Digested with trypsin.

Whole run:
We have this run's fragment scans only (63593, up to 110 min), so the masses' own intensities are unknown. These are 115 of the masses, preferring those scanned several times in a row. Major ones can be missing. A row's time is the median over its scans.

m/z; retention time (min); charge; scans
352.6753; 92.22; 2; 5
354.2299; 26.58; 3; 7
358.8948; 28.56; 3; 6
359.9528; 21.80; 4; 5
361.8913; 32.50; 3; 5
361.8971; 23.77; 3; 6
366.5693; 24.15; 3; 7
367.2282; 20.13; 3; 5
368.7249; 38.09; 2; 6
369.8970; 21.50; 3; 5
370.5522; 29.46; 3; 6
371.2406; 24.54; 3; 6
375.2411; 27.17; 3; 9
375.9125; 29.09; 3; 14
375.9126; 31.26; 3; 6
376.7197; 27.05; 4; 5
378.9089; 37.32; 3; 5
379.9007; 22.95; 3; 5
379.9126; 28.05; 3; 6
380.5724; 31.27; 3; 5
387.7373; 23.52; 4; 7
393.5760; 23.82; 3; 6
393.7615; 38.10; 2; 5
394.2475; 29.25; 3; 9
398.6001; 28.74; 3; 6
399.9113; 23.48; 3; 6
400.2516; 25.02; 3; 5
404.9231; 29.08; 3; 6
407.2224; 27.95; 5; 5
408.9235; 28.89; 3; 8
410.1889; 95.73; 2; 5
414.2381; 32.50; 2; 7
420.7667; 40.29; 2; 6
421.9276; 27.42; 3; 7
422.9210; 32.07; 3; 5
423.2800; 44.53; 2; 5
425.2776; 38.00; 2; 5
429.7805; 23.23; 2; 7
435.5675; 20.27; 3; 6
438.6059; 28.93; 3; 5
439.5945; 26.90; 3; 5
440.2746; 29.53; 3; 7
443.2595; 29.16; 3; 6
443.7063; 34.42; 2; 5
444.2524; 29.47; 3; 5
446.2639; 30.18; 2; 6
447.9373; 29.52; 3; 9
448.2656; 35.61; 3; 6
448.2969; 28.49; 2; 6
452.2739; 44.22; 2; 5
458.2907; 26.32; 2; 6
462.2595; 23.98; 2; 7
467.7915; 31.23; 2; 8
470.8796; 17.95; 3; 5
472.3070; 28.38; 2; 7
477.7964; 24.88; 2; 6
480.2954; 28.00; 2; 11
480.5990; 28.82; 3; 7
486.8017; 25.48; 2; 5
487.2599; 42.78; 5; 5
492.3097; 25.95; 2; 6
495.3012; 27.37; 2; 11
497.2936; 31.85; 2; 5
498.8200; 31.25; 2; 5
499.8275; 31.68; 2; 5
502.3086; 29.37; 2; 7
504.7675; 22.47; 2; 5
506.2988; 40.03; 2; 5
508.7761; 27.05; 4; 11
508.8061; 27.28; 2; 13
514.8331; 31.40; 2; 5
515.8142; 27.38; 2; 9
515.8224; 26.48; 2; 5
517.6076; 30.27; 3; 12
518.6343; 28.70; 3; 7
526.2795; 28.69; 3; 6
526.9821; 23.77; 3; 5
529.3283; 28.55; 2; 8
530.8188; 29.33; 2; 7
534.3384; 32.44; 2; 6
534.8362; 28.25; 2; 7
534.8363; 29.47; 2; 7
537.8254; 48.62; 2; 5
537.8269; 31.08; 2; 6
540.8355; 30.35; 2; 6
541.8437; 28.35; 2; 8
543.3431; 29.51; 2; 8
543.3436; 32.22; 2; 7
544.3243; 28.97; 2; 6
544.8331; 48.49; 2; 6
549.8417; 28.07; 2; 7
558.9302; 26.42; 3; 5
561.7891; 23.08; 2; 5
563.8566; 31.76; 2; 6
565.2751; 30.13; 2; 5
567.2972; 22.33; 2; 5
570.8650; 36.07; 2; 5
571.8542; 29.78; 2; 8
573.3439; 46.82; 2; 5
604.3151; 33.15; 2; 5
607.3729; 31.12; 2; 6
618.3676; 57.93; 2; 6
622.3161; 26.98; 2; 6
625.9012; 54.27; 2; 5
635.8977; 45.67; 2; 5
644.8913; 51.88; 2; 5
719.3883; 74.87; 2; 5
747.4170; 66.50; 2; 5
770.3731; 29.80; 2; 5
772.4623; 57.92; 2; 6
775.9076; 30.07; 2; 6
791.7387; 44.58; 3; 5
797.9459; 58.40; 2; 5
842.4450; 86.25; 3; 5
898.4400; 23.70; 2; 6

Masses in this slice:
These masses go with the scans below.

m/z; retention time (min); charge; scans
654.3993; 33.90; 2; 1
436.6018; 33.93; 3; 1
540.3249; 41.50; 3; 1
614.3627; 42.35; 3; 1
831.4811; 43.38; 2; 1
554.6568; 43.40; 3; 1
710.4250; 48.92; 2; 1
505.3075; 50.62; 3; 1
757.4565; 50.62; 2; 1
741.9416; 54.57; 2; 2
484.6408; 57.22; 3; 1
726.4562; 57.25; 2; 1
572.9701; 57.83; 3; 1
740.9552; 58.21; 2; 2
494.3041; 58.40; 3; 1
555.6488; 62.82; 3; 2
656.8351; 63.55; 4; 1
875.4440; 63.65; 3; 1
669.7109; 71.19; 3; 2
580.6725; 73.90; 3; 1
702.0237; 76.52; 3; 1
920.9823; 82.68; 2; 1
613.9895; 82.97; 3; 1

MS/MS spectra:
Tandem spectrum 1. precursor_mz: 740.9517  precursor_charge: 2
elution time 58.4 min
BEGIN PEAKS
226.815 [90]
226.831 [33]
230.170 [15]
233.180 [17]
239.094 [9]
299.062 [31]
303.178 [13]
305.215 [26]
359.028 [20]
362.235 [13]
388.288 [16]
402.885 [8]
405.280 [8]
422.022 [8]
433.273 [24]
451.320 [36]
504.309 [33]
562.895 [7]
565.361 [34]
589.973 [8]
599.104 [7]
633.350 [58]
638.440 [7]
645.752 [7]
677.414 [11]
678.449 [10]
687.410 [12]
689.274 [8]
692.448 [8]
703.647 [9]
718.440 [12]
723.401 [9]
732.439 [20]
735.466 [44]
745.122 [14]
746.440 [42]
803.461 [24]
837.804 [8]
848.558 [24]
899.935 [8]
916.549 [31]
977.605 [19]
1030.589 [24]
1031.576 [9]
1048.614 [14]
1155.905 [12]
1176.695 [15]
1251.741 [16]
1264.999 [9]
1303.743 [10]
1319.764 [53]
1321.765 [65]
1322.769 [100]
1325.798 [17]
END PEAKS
Peptide: (+304.21)-GAAELGLNK(+304.21)
Certainty: firm, 99%
Next best: none in contention
Fragment assignments:
305.22	cleaved tag
362.24	b1
405.28	a2
433.27	b2
451.32	y1
504.31	b3
565.36	y2
633.35	b4
678.45	y3
718.44	y4-NH3
732.44	p-NH3++
735.47	y4
746.44	b5
803.46	b6
848.56	y5
916.55	b7
977.61	y6
1030.59	b8
1048.61	y7

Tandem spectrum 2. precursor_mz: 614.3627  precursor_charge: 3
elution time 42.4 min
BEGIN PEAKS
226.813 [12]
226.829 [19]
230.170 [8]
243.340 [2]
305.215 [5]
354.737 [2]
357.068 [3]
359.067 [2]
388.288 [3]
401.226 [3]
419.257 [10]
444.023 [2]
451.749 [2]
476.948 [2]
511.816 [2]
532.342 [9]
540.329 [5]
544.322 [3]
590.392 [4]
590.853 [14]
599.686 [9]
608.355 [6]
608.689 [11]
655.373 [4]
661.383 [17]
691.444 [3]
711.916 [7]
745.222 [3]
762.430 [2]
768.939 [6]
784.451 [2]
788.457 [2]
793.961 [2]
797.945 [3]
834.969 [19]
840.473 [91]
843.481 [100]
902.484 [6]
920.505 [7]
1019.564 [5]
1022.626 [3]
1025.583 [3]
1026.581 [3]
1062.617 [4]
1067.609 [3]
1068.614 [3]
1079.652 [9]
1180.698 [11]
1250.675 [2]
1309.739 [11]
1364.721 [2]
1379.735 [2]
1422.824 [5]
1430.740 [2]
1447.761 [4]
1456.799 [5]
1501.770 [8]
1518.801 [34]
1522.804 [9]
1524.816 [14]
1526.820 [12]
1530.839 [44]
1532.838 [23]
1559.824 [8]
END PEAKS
Peptide: (+304.21)-NLETGTVNTK(+304.21)R
Certainty: firm, 99%
Next best: none in contention
Fragment assignments:
305.22	cleaved tag
354.74	y3++
419.26	b1
511.82	y6++
532.34	b2
540.33	y7++
590.39	y2-NH3
590.85	y8++
608.36	p-H2O+++
608.69	p-NH3+++
655.37	y9++
661.38	b3
691.44	y3-NH3
711.92	y10++
762.43	b4
902.48	b6-H2O
920.51	b6
1019.56	b7
1022.63	y6
1062.62	y7-NH3
1079.65	y7
1180.70	y8
1309.74	y9
1422.82	y10

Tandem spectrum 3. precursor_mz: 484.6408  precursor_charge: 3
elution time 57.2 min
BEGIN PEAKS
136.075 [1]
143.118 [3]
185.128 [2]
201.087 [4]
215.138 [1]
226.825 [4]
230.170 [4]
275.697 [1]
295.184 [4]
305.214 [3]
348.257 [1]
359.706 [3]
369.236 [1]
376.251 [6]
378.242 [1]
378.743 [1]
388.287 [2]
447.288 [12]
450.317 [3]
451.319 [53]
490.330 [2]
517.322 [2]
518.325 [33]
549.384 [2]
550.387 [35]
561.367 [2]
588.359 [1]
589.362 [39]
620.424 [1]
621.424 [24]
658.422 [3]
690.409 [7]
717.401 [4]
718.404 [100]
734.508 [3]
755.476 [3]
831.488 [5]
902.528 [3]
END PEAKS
Peptide: (+304.21)-AAAAEIAVK(+304.21)
Certainty: firm, 99%
Next best: none in contention
Fragment assignments:
185.13	internal-IA
201.09	internal-AE
275.70	y2++
305.21	cleaved tag
348.26	a1
376.25	b1
447.29	b2
451.32	y1
490.33	a3
518.33	b3
550.39	y2
561.37	a4
589.36	b4
621.42	y3
690.41	a5
718.40	b5
734.51	y4
831.49	b6
902.53	b7

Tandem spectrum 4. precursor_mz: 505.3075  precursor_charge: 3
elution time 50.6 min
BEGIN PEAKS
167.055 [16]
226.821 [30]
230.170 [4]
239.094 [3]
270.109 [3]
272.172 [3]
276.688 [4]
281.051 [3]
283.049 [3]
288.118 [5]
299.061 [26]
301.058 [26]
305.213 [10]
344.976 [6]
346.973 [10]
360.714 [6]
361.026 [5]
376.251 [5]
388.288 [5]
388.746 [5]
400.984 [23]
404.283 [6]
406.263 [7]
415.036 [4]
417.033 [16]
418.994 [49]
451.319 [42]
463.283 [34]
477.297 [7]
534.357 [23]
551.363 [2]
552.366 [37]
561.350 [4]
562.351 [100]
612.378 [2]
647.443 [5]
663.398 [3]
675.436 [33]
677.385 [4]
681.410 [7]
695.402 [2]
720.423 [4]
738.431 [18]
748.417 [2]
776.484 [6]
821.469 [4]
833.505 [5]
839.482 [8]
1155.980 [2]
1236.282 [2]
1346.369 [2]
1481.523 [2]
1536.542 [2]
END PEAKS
Peptide: (+304.21)-TGVITGETK(+304.21)
Certainty: firm, 99%
Next best: none in contention
Fragment assignments:
270.11	internal-TGE-H2O
276.69	y2++
288.12	internal-TGE
305.21	cleaved tag
360.71	y4-H2O++
406.26	b1
451.32	y1
463.28	b2
534.36	a3
552.37	y2
562.35	b3
647.44	a4
663.40	y3-H2O
675.44	b4
681.41	y3
720.42	y4-H2O
738.43	y4
776.48	b5
821.47	y5-H2O
833.51	b6
839.48	y5

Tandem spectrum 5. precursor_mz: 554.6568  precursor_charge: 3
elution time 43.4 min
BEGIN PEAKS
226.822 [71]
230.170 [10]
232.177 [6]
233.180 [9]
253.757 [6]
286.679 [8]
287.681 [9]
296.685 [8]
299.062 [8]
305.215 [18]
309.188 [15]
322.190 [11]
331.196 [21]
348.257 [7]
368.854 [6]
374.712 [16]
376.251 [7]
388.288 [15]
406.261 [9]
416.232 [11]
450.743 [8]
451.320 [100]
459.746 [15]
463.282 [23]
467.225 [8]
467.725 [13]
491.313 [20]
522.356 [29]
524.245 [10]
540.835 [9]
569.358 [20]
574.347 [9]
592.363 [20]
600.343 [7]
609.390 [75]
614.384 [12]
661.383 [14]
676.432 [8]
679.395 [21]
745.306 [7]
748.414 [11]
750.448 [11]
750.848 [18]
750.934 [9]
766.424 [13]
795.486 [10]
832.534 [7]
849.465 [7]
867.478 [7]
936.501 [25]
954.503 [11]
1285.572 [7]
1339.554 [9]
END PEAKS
Peptide: (+304.21)-SVTSSTSVSAK(+304.21)
Certainty: firm, 99%
Next best: none in contention
Fragment assignments:
296.69	y3-NH3++
305.22	cleaved tag
451.32	y1
491.31	b2
522.36	y2
574.35	b3-H2O
592.36	b3
609.39	y3
661.38	b4-H2O
679.40	b4
748.41	b5-H2O
766.42	b5
795.49	y5
849.47	b6-H2O
867.48	b6
936.50	b7-H2O
954.50	b7

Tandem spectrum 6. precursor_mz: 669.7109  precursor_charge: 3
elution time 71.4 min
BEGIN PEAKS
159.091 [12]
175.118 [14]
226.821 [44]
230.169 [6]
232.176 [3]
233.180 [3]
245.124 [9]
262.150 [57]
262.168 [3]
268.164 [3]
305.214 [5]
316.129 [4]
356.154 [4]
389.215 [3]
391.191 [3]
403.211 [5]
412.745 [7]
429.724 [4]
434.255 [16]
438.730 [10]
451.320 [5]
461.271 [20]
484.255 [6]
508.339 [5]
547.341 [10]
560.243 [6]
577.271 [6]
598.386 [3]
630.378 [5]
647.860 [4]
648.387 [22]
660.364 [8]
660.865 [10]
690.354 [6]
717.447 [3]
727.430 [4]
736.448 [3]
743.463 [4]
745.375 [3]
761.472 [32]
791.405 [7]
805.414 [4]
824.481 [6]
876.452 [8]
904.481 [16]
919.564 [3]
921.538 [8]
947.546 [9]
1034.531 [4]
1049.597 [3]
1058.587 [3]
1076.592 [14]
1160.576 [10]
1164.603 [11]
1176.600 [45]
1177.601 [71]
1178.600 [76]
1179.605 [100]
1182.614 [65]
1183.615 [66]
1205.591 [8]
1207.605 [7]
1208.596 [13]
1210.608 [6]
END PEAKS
Peptide: (+304.21)-HSFEAPLPPEFK(+304.21)
Certainty: good, 90%
Next best: none in contention
Fragment assignments:
305.21	cleaved tag
403.21	b4++
412.75	y4++
429.72	b5-H2O++
438.73	b5++
451.32	y1
461.27	y5++
598.39	y2
727.43	y3
805.41	b4
824.48	y4
876.45	b5
921.54	y5
Probable second peptide in the scan: (+304.21)-ELTLWESR, 2+, precursor 669.37. Ions: y1 175.12, y2 262.15, y3 391.19, b2 547.34, y4 577.27, b3 648.39, y5 690.35, b4 761.47, y6 791.41, y7 904.48, b5 947.55, b6 1076.59

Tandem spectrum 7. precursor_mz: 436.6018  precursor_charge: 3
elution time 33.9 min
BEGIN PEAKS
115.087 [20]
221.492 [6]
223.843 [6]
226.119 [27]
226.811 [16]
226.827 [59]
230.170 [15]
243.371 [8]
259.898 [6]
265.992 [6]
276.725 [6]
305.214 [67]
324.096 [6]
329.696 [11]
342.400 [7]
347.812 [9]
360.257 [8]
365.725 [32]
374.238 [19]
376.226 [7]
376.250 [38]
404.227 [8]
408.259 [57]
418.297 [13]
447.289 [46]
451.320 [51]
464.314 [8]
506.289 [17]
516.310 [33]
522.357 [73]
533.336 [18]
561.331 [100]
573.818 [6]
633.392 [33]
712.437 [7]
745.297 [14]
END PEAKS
Peptide: (+304.21)-AANPQAK(+304.21)
Certainty: firm, 98%
Next best: none in contention
Fragment assignments:
226.12	internal-PQ
305.21	cleaved tag
365.73	y4-NH3++
374.24	y4++
376.25	b1
447.29	b2
451.32	y1
522.36	y2
533.34	a3
561.33	b3
633.39	y3-NH3

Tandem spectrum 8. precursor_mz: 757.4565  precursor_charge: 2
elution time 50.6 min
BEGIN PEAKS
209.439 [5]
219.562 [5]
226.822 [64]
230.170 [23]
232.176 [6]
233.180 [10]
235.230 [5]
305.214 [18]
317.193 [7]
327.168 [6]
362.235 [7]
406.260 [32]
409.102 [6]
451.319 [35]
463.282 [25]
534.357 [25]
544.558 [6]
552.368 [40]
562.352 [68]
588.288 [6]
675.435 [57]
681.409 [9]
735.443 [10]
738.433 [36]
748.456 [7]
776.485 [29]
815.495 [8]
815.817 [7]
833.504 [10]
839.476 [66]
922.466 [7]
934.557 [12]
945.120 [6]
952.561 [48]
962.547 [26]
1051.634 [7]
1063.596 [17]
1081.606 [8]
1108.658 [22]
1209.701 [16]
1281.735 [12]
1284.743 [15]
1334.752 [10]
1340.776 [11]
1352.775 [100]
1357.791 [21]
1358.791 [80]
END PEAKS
The same neutral mass as scan 4, at another charge and at about the same time. Recurring here: scan 4's b4, b5, b6, y1, y2, y3, y4 and y5.
Peptide: (+304.21)-TGVITGETK(+304.21)
Certainty: firm, 99%
Next best: none in contention
Fragment assignments:
305.21	cleaved tag
406.26	b1
451.32	y1
463.28	b2
534.36	a3
552.37	y2
562.35	b3
675.44	b4
681.41	y3
738.43	y4
748.46	p-H2O++
776.49	b5
815.50	b6-H2O
833.50	b6
839.48	y5
934.56	y6-H2O
952.56	y6
962.55	b7
1051.63	y7
1063.60	b8
1108.66	y8

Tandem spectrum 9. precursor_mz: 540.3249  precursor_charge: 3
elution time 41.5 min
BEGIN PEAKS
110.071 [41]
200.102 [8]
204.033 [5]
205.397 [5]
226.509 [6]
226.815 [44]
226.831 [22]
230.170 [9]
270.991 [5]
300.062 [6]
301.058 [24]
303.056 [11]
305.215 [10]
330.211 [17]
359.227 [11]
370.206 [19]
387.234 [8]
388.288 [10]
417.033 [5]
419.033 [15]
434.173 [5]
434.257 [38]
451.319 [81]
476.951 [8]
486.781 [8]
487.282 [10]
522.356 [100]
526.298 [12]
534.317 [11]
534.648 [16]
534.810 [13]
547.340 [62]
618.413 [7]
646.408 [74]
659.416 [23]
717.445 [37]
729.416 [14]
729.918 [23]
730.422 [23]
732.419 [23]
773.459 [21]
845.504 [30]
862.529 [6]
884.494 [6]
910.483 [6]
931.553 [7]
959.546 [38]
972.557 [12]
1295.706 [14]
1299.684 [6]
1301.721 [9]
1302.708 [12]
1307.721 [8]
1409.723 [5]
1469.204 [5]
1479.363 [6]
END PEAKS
Peptide: (+304.21)-ELVAQNHAK(+304.21) isolated at M+1
Certainty: firm, 99%
Next best: none in contention
Fragment assignments:
110.07	imm. H
200.10	internal-AQ
305.22	cleaved tag
330.21	y3++
387.23	y4++
434.26	b1
451.32	y1
486.78	y6++
487.28	y6++ 13C
522.36	y2
534.32	p-NH3+++
534.65	p-NH3+++ 13C
547.34	b2
618.41	a3
646.41	b3
659.42	y3
717.45	b4
773.46	y4
845.50	b5
884.49	y5-NH3
931.55	a6
959.55	b6
972.56	y6

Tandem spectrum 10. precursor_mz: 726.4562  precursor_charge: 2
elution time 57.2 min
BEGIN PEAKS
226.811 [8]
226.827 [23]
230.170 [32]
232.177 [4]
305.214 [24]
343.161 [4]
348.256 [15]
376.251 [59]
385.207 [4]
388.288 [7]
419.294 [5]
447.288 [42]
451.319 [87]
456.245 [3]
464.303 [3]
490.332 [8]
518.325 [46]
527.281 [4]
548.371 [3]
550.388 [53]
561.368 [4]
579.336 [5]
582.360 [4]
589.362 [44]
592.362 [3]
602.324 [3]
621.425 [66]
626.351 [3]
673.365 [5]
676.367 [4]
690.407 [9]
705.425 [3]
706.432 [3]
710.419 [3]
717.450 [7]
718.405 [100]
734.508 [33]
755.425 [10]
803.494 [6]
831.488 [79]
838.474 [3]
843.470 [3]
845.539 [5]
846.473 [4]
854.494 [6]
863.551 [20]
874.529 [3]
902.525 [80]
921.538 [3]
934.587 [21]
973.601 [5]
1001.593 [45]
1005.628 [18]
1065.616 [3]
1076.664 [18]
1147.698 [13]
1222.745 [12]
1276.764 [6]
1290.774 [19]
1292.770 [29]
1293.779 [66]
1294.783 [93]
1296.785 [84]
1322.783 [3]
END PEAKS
The same neutral mass as scan 3, at another charge and at about the same time. Recurring here: that scan's b4, b5, b6, b7, y1, y2, y3 and y4.
Peptide: (+304.21)-AAAAEIAVK(+304.21)
Certainty: firm, 99%
Next best: none in contention
Fragment assignments:
305.21	cleaved tag
343.16	internal-AAAE
348.26	a1
376.25	b1
385.21	internal-AAEI
419.29	a2
447.29	b2
451.32	y1
490.33	a3
518.33	b3
550.39	y2
561.37	a4
589.36	b4
621.43	y3
690.41	a5
717.45	p-H2O++
718.41	b5
734.51	y4
803.49	a6
831.49	b6
845.54	y5-H2O
863.55	y5
874.53	a7
902.53	b7
934.59	y6
973.60	a8
1001.59	b8
1005.63	y7
1076.66	y8

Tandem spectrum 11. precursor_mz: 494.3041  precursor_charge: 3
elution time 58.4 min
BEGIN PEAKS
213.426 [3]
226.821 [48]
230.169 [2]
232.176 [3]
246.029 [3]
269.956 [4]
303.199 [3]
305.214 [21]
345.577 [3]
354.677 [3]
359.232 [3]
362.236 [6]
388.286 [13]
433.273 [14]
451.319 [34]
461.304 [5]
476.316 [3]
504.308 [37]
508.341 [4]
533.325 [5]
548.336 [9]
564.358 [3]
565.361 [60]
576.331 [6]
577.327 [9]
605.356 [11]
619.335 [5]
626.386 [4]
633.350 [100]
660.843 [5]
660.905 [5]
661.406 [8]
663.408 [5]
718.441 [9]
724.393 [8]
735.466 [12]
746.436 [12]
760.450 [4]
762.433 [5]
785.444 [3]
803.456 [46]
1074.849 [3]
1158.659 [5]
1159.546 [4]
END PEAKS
Same neutral mass as scan 1, in a different charge state and at about the same time. Recurring here: scan 1's b2, b3, b4, b5, b6, y1, y2 and y4.
Peptide: (+304.21)-GAAELGLNK(+304.21)
Certainty: firm, 99%
Next best: none in contention
Fragment assignments:
305.21	cleaved tag
362.24	b1
433.27	b2
451.32	y1
476.32	a3
504.31	b3
548.34	y2-NH3
565.36	y2
605.36	a4
633.35	b4
718.44	y4-NH3
735.47	y4
746.44	b5
785.44	b6-H2O
803.46	b6

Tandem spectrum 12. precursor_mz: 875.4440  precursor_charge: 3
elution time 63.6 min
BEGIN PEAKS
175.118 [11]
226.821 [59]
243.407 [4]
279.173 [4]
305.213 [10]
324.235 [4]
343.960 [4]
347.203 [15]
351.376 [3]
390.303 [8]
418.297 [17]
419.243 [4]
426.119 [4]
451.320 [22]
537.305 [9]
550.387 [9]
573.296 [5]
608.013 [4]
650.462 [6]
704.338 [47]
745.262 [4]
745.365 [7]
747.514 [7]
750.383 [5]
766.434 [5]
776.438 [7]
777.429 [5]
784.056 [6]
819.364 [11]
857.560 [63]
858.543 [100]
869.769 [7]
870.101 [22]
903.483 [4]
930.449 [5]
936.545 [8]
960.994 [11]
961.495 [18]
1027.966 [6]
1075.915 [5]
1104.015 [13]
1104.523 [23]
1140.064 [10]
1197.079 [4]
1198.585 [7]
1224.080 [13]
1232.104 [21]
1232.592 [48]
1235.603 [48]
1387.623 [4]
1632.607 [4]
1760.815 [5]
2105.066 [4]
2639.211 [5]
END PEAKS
Peptide: (+304.21)-IYGQAVHFVNTRDDMPEATR
Certainty: good, 90%
Next best: none in contention
Fragment assignments:
175.12	y1
305.21	cleaved tag
347.20	y3
390.30	a1
418.30	b1
537.31	b7++
573.30	y5
704.34	y6
766.43	b4
819.36	y7
869.77	p-NH3+++
870.10	p-NH3+++ 13C
903.48	b13++
936.55	b6
960.99	b14++
961.50	b14++ 13C
1104.02	y19++
1104.52	y19++ 13C
1387.62	y12-NH3

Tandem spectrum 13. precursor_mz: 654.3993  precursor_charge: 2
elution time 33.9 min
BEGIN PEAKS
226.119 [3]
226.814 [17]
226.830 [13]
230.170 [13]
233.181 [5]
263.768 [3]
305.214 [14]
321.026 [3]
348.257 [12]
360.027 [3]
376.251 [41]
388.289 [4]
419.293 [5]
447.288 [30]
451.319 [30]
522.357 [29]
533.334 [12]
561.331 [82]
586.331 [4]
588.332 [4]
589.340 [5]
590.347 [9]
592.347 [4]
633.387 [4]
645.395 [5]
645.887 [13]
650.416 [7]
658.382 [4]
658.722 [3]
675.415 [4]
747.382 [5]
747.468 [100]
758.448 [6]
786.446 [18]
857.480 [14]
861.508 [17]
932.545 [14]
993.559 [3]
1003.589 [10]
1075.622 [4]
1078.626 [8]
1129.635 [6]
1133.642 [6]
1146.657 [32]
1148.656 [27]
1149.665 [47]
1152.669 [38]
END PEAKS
The same neutral mass as scan 7, in a different charge state and at about the same time. The peaks in common include scan 7's b1, b2, b3, y1 and y2.
Peptide: (+304.21)-AANPQAK(+304.21)
Certainty: firm, 99%
Next best: none in contention
Fragment assignments:
226.12	internal-PQ
305.21	cleaved tag
348.26	a1
376.25	b1
419.29	a2
447.29	b2
451.32	y1
522.36	y2
533.33	a3
561.33	b3
633.39	y3-NH3
645.40	p-H2O++
645.89	p-NH3++
650.42	y3
658.38	b4
747.47	y4
758.45	a5
786.45	b5
857.48	b6
861.51	y5
932.55	y6

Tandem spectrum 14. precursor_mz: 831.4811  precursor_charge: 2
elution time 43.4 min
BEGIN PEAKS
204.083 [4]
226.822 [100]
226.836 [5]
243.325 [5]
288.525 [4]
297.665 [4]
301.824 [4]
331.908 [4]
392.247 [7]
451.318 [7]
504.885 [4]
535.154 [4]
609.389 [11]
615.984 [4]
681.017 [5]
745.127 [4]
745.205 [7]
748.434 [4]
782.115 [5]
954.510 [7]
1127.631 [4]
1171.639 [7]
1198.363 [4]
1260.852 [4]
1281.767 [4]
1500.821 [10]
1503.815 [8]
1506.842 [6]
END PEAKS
The same neutral mass as scan 5, at another charge and at about the same time. Recurring here: scan 5's b7, y1 and y3.
Peptide: (+304.21)-SVTSSTSVSAK(+304.21)
Certainty: firm, 99%
Next best: none in contention
Fragment assignments:
392.25	b1
451.32	y1
609.39	y3
954.51	b7
1171.64	y9

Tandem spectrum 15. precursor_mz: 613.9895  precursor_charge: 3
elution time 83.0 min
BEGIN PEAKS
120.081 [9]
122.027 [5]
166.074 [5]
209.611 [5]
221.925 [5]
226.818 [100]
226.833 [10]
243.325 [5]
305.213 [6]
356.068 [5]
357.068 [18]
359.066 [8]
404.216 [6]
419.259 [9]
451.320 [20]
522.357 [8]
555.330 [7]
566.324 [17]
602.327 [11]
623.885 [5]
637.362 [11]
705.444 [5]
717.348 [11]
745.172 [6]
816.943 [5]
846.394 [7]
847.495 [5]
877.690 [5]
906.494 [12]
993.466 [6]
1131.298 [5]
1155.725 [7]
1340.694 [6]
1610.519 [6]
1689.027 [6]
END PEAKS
Peptide: (+304.21)-NFAPIFEDVAQER
Certainty: firm, 99%
Next best: none in contention
Fragment assignments:
120.08	imm. F
305.21	cleaved tag
419.26	b1
566.32	b2
602.33	y5
637.36	b3
717.35	y6
846.39	y7
847.50	b5
993.47	y8

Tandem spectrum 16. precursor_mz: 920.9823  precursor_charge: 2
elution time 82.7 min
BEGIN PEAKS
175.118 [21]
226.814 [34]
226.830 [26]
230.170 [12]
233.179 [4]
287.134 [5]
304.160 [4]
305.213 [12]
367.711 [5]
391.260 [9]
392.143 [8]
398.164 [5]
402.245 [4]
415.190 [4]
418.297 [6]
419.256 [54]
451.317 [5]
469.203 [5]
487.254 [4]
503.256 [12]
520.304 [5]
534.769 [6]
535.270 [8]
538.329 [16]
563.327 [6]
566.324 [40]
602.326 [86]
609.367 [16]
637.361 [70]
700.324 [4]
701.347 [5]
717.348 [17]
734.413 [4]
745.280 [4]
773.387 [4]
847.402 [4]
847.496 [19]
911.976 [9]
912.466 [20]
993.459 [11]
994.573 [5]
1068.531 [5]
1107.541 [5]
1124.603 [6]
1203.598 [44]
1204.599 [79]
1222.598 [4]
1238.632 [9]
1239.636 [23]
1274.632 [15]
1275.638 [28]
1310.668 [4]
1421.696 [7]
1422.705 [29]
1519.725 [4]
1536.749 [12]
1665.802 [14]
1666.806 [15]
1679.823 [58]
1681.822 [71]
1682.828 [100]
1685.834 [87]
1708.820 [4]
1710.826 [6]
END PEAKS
Peptide: (+304.21)-NFAPIFEDVAQER isolated at M+1
Certainty: firm, 99%
Next best: none in contention
Fragment assignments:
175.12	y1
287.13	y2-NH3
304.16	y2
305.21	cleaved tag
391.26	a1
392.14	internal-FED
415.19	y3-NH3
419.26	b1
487.25	internal-PIFE
503.26	y4
538.33	a2
566.32	b2
602.33	y5
609.37	a3
637.36	b3
700.32	y6-NH3
701.35	internal-PIFEDV
717.35	y6
734.41	b4
847.50	b5
993.46	y8
994.57	b6
1203.60	y10
1204.60	y10 13C
1238.63	b8
1239.64	b8 13C
1274.63	y11
1275.64	y11 13C
1421.70	y12
1422.71	y12 13C

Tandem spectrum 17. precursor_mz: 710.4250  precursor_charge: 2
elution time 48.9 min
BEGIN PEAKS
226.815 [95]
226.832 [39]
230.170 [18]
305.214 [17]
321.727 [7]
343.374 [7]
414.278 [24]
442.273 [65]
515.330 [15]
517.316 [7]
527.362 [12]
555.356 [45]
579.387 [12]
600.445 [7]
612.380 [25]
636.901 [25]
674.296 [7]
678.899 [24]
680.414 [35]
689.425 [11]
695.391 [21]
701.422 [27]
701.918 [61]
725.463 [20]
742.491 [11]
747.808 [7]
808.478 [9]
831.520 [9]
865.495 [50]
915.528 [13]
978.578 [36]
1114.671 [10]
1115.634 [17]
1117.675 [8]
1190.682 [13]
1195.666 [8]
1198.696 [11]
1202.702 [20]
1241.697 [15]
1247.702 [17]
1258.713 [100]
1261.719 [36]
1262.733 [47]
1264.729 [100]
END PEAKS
Peptide: (+304.21)-HLGLK(+304.21)DE
Certainty: firm, 99%
Next best: none in contention
Fragment assignments:
305.21	cleaved tag
414.28	a1
442.27	b1
527.36	a2
555.36	b2
579.39	b5++
612.38	b3
636.90	b6++
695.39	y3
701.42	p-H2O++
701.92	p-NH3++
725.46	b4
808.48	y4
865.50	y5
978.58	y6

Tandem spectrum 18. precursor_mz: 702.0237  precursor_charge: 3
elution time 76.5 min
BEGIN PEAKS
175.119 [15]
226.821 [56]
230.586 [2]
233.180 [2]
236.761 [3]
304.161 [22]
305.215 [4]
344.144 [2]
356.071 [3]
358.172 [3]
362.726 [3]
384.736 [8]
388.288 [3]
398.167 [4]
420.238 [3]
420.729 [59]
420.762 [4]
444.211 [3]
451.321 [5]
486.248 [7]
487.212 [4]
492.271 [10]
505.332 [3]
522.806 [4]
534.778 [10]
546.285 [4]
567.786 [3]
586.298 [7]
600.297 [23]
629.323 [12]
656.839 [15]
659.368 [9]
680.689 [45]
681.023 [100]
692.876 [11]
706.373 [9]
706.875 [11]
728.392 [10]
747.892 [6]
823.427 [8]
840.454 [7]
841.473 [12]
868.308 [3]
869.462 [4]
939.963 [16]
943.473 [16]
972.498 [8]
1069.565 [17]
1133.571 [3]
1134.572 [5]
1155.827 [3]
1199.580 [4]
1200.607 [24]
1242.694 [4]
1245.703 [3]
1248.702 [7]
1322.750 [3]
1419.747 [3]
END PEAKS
Peptide: (+304.21)-RYTDMPMLVM(+15.99)LEER
Certainty: firm, 99%
Next best: none in contention
Fragment assignments:
175.12	y1
304.16	y2
305.22	cleaved tag
420.73	b4++
486.25	b5++
534.78	b6++
546.29	y4
600.30	b7++
629.32	y5-CH4SO
656.84	b8++
680.69	p-CH4SO+++
681.02	p-CH4SO+++ 13C
706.37	b9++
706.88	b9++ 13C
728.39	y6-CH4SO
823.43	b4-NH3
840.45	b4
841.47	y7-CH4SO
1069.57	y9-CH4SO
1133.57	y9
1199.58	b7
1200.61	y10-CH4SO

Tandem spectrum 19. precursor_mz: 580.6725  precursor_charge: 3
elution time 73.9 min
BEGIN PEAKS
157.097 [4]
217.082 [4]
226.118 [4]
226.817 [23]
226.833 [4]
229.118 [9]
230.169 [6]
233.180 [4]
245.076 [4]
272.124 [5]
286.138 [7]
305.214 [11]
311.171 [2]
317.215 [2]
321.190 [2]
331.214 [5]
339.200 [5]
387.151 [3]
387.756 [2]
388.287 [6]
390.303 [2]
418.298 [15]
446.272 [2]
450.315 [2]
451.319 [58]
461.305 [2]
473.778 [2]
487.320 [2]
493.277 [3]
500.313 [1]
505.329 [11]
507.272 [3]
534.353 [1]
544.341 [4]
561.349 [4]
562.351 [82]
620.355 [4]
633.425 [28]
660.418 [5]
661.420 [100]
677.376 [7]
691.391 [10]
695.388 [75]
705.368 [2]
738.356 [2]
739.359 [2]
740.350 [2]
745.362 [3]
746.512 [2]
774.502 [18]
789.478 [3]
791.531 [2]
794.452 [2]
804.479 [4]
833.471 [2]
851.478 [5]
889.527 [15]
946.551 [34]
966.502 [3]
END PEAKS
Peptide: (+304.21)-LSGVLN(+0.98)GVDEK(+304.21)
Certainty: firm, 99%
Next best: none in contention
Fragment assignments:
157.10	internal-GV
217.08	internal-DE-CO
229.12	internal-LN(+0.98)
245.08	internal-DE
272.12	internal-N(+0.98)GV
286.14	internal-LN(+0.98)G
305.21	cleaved tag
387.15	internal-N(+0.98)GVD
390.30	a1
418.30	b1
451.32	y1
487.32	b2-H2O
505.33	b2
534.35	a3
544.34	b3-H2O
562.35	b3
633.43	a4
661.42	b4
677.38	y3-H2O
695.39	y3
746.51	a5
774.50	b5
794.45	y4
833.47	y5-H2O
851.48	y5
889.53	b6
946.55	b7
966.50	y6

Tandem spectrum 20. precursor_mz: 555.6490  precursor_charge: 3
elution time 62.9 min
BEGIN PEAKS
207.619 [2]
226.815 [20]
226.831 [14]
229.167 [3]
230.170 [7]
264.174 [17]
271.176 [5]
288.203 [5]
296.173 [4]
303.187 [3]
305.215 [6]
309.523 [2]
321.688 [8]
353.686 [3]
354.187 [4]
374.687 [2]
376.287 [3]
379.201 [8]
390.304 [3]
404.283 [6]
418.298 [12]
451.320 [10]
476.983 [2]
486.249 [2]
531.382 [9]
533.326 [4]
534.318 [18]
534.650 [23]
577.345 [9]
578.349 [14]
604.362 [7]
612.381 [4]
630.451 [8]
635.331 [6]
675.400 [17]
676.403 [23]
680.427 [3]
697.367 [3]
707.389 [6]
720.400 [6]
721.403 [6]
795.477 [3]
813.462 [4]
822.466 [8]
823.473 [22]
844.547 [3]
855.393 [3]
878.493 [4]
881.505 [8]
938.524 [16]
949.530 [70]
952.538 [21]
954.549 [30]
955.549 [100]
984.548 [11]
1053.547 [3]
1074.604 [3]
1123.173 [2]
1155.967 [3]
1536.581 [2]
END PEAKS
Peptide: (+304.21)-ILVVDDDM(+15.99)RLR
Certainty: good, 90%
Next best: none in contention
Fragment assignments:
264.17	y4-CH4SO++
271.18	y2-NH3
288.20	y2
296.17	y4++
305.22	cleaved tag
321.69	y5-CH4SO++
353.69	y5++
390.30	a1
418.30	b1
531.38	b2
534.32	p-CH4SO+++
534.65	p-CH4SO+++ 13C
630.45	b3
844.55	b5
1074.60	b7
Probable second peptide in the scan: (+304.21)-VEAAFIR, 2+, precursor 555.34. Ions: b2 533.33, y5 577.35, b3 604.36, b4 675.40, b5 822.47

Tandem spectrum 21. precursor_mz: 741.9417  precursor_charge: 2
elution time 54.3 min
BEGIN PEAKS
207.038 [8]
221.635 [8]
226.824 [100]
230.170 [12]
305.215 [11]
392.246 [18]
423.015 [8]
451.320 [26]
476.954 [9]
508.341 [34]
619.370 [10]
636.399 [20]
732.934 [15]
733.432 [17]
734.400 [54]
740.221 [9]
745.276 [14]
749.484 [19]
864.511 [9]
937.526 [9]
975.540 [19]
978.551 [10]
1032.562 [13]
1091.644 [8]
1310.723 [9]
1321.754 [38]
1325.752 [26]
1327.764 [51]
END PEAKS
Peptide: (+304.21)-SLNDLQGK(+304.21)
Certainty: firm, 99%
Next best: none in contention
Fragment assignments:
305.22	cleaved tag
392.25	b1
451.32	y1
508.34	y2
619.37	b3
636.40	y3
732.93	p-H2O++
733.43	p-NH3++
734.40	b4
749.48	y4
864.51	y5
975.54	b6
978.55	y6
1032.56	b7
1091.64	y7

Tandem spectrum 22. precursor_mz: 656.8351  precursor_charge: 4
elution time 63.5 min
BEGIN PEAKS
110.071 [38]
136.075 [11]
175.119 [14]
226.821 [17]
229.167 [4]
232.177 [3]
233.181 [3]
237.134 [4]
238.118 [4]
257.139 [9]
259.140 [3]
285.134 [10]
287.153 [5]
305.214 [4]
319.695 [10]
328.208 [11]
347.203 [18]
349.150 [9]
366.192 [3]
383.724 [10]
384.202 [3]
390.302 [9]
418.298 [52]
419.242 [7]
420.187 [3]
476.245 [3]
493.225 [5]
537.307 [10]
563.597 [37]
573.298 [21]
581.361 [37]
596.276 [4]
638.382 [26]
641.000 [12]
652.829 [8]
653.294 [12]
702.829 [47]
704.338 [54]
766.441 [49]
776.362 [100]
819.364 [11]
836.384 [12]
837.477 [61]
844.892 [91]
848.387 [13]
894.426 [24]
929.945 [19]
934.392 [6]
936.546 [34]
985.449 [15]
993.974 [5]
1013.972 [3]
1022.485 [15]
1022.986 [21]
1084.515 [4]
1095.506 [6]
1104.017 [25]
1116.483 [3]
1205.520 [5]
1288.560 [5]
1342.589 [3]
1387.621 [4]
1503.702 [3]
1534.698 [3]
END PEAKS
Same neutral mass as scan 12, in a different charge state and at about the same time. Shared peaks include scan 12's b6, b7++, y1, y3, y5, y6, y7 and y19++.
Peptide: (+304.21)-IYGQAVHFVNTRDDMPEATR
Certainty: firm, 99%
Next best: none in contention
Fragment assignments:
110.07	imm. H
136.08	imm. Y
175.12	y1
237.13	internal-VH
257.14	internal-HF-CO
259.14	y2-NH3
285.13	internal-HF
287.15	y5++
305.21	cleaved tag
347.20	y3
349.15	internal-YGQ
384.20	internal-VHF
390.30	a1
418.30	b1
420.19	internal-YGQA
476.25	y4
537.31	b7++
563.60	y14+++
573.30	y5
581.36	b2
596.28	y10++
638.38	b3
641.00	b14+++
653.29	y11++
702.83	y12++
704.34	y6
766.44	b4
776.36	y13++
819.36	y7
836.38	y14-NH3++
837.48	b5
844.89	y14++
894.43	y15++
929.95	y16++
934.39	y8
936.55	b6
993.97	y17++
1013.97	y18-NH3++
1022.49	y18++
1022.99	y18++ 13C
1095.51	y19-NH3++
1104.02	y19++
1288.56	y11-NH3
1387.62	y12-NH3
1534.70	y13-NH3

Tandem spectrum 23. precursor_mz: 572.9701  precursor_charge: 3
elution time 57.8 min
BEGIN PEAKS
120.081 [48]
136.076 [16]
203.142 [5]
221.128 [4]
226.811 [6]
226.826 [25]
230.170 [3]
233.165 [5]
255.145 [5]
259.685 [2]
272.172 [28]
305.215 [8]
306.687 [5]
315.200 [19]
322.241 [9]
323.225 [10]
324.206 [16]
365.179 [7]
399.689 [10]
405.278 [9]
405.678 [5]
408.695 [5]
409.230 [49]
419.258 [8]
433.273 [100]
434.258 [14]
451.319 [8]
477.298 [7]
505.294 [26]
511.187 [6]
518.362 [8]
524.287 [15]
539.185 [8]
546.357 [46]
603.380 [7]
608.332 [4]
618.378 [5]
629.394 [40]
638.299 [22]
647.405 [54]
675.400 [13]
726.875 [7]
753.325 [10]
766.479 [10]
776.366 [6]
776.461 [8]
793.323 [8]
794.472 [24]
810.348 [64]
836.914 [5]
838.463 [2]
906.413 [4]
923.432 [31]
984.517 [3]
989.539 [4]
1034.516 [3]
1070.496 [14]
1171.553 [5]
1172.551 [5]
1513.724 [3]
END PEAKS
Peptide: (+304.21)-QITFLGDNDHPR
Certainty: good, 95%
Next best: none in contention
Fragment assignments:
120.08	imm. F
255.15	y2-NH3
272.17	y2
305.22	cleaved tag
405.28	a1
405.68	y7++
409.23	y3
433.27	b1
518.36	a2
546.36	b2
629.39	b3-H2O
638.30	y5
647.41	b3
753.33	y6
766.48	a4
776.46	b4-H2O
793.32	y7-NH3
794.47	b4
810.35	y7
906.41	y8-NH3
923.43	y8
1070.50	y9
1171.55	y10
1172.55	y10 13C

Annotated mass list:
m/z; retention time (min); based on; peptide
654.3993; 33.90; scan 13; (+304.21)-AANPQAK(+304.21)
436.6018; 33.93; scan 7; (+304.21)-AANPQAK(+304.21)
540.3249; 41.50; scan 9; (+304.21)-ELVAQNHAK(+304.21) isolated at M+1
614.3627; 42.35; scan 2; (+304.21)-NLETGTVNTK(+304.21)R
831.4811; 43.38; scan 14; (+304.21)-SVTSSTSVSAK(+304.21)
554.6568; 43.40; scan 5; (+304.21)-SVTSSTSVSAK(+304.21)
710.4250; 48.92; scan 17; (+304.21)-HLGLK(+304.21)DE
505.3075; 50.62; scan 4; (+304.21)-TGVITGETK(+304.21)
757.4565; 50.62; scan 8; (+304.21)-TGVITGETK(+304.21)
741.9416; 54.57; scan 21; (+304.21)-SLNDLQGK(+304.21)
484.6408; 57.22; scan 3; (+304.21)-AAAAEIAVK(+304.21)
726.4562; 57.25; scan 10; (+304.21)-AAAAEIAVK(+304.21)
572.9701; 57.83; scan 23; (+304.21)-QITFLGDNDHPR
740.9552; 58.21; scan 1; (+304.21)-GAAELGLNK(+304.21)
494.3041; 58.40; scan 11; (+304.21)-GAAELGLNK(+304.21)
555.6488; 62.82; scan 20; (+304.21)-ILVVDDDM(+15.99)RLR
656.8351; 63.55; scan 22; (+304.21)-IYGQAVHFVNTRDDMPEATR
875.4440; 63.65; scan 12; (+304.21)-IYGQAVHFVNTRDDMPEATR
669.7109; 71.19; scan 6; (+304.21)-HSFEAPLPPEFK(+304.21)
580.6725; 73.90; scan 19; (+304.21)-LSGVLN(+0.98)GVDEK(+304.21)
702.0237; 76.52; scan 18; (+304.21)-RYTDMPMLVM(+15.99)LEER
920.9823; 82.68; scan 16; (+304.21)-NFAPIFEDVAQER isolated at M+1
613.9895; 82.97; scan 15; (+304.21)-NFAPIFEDVAQER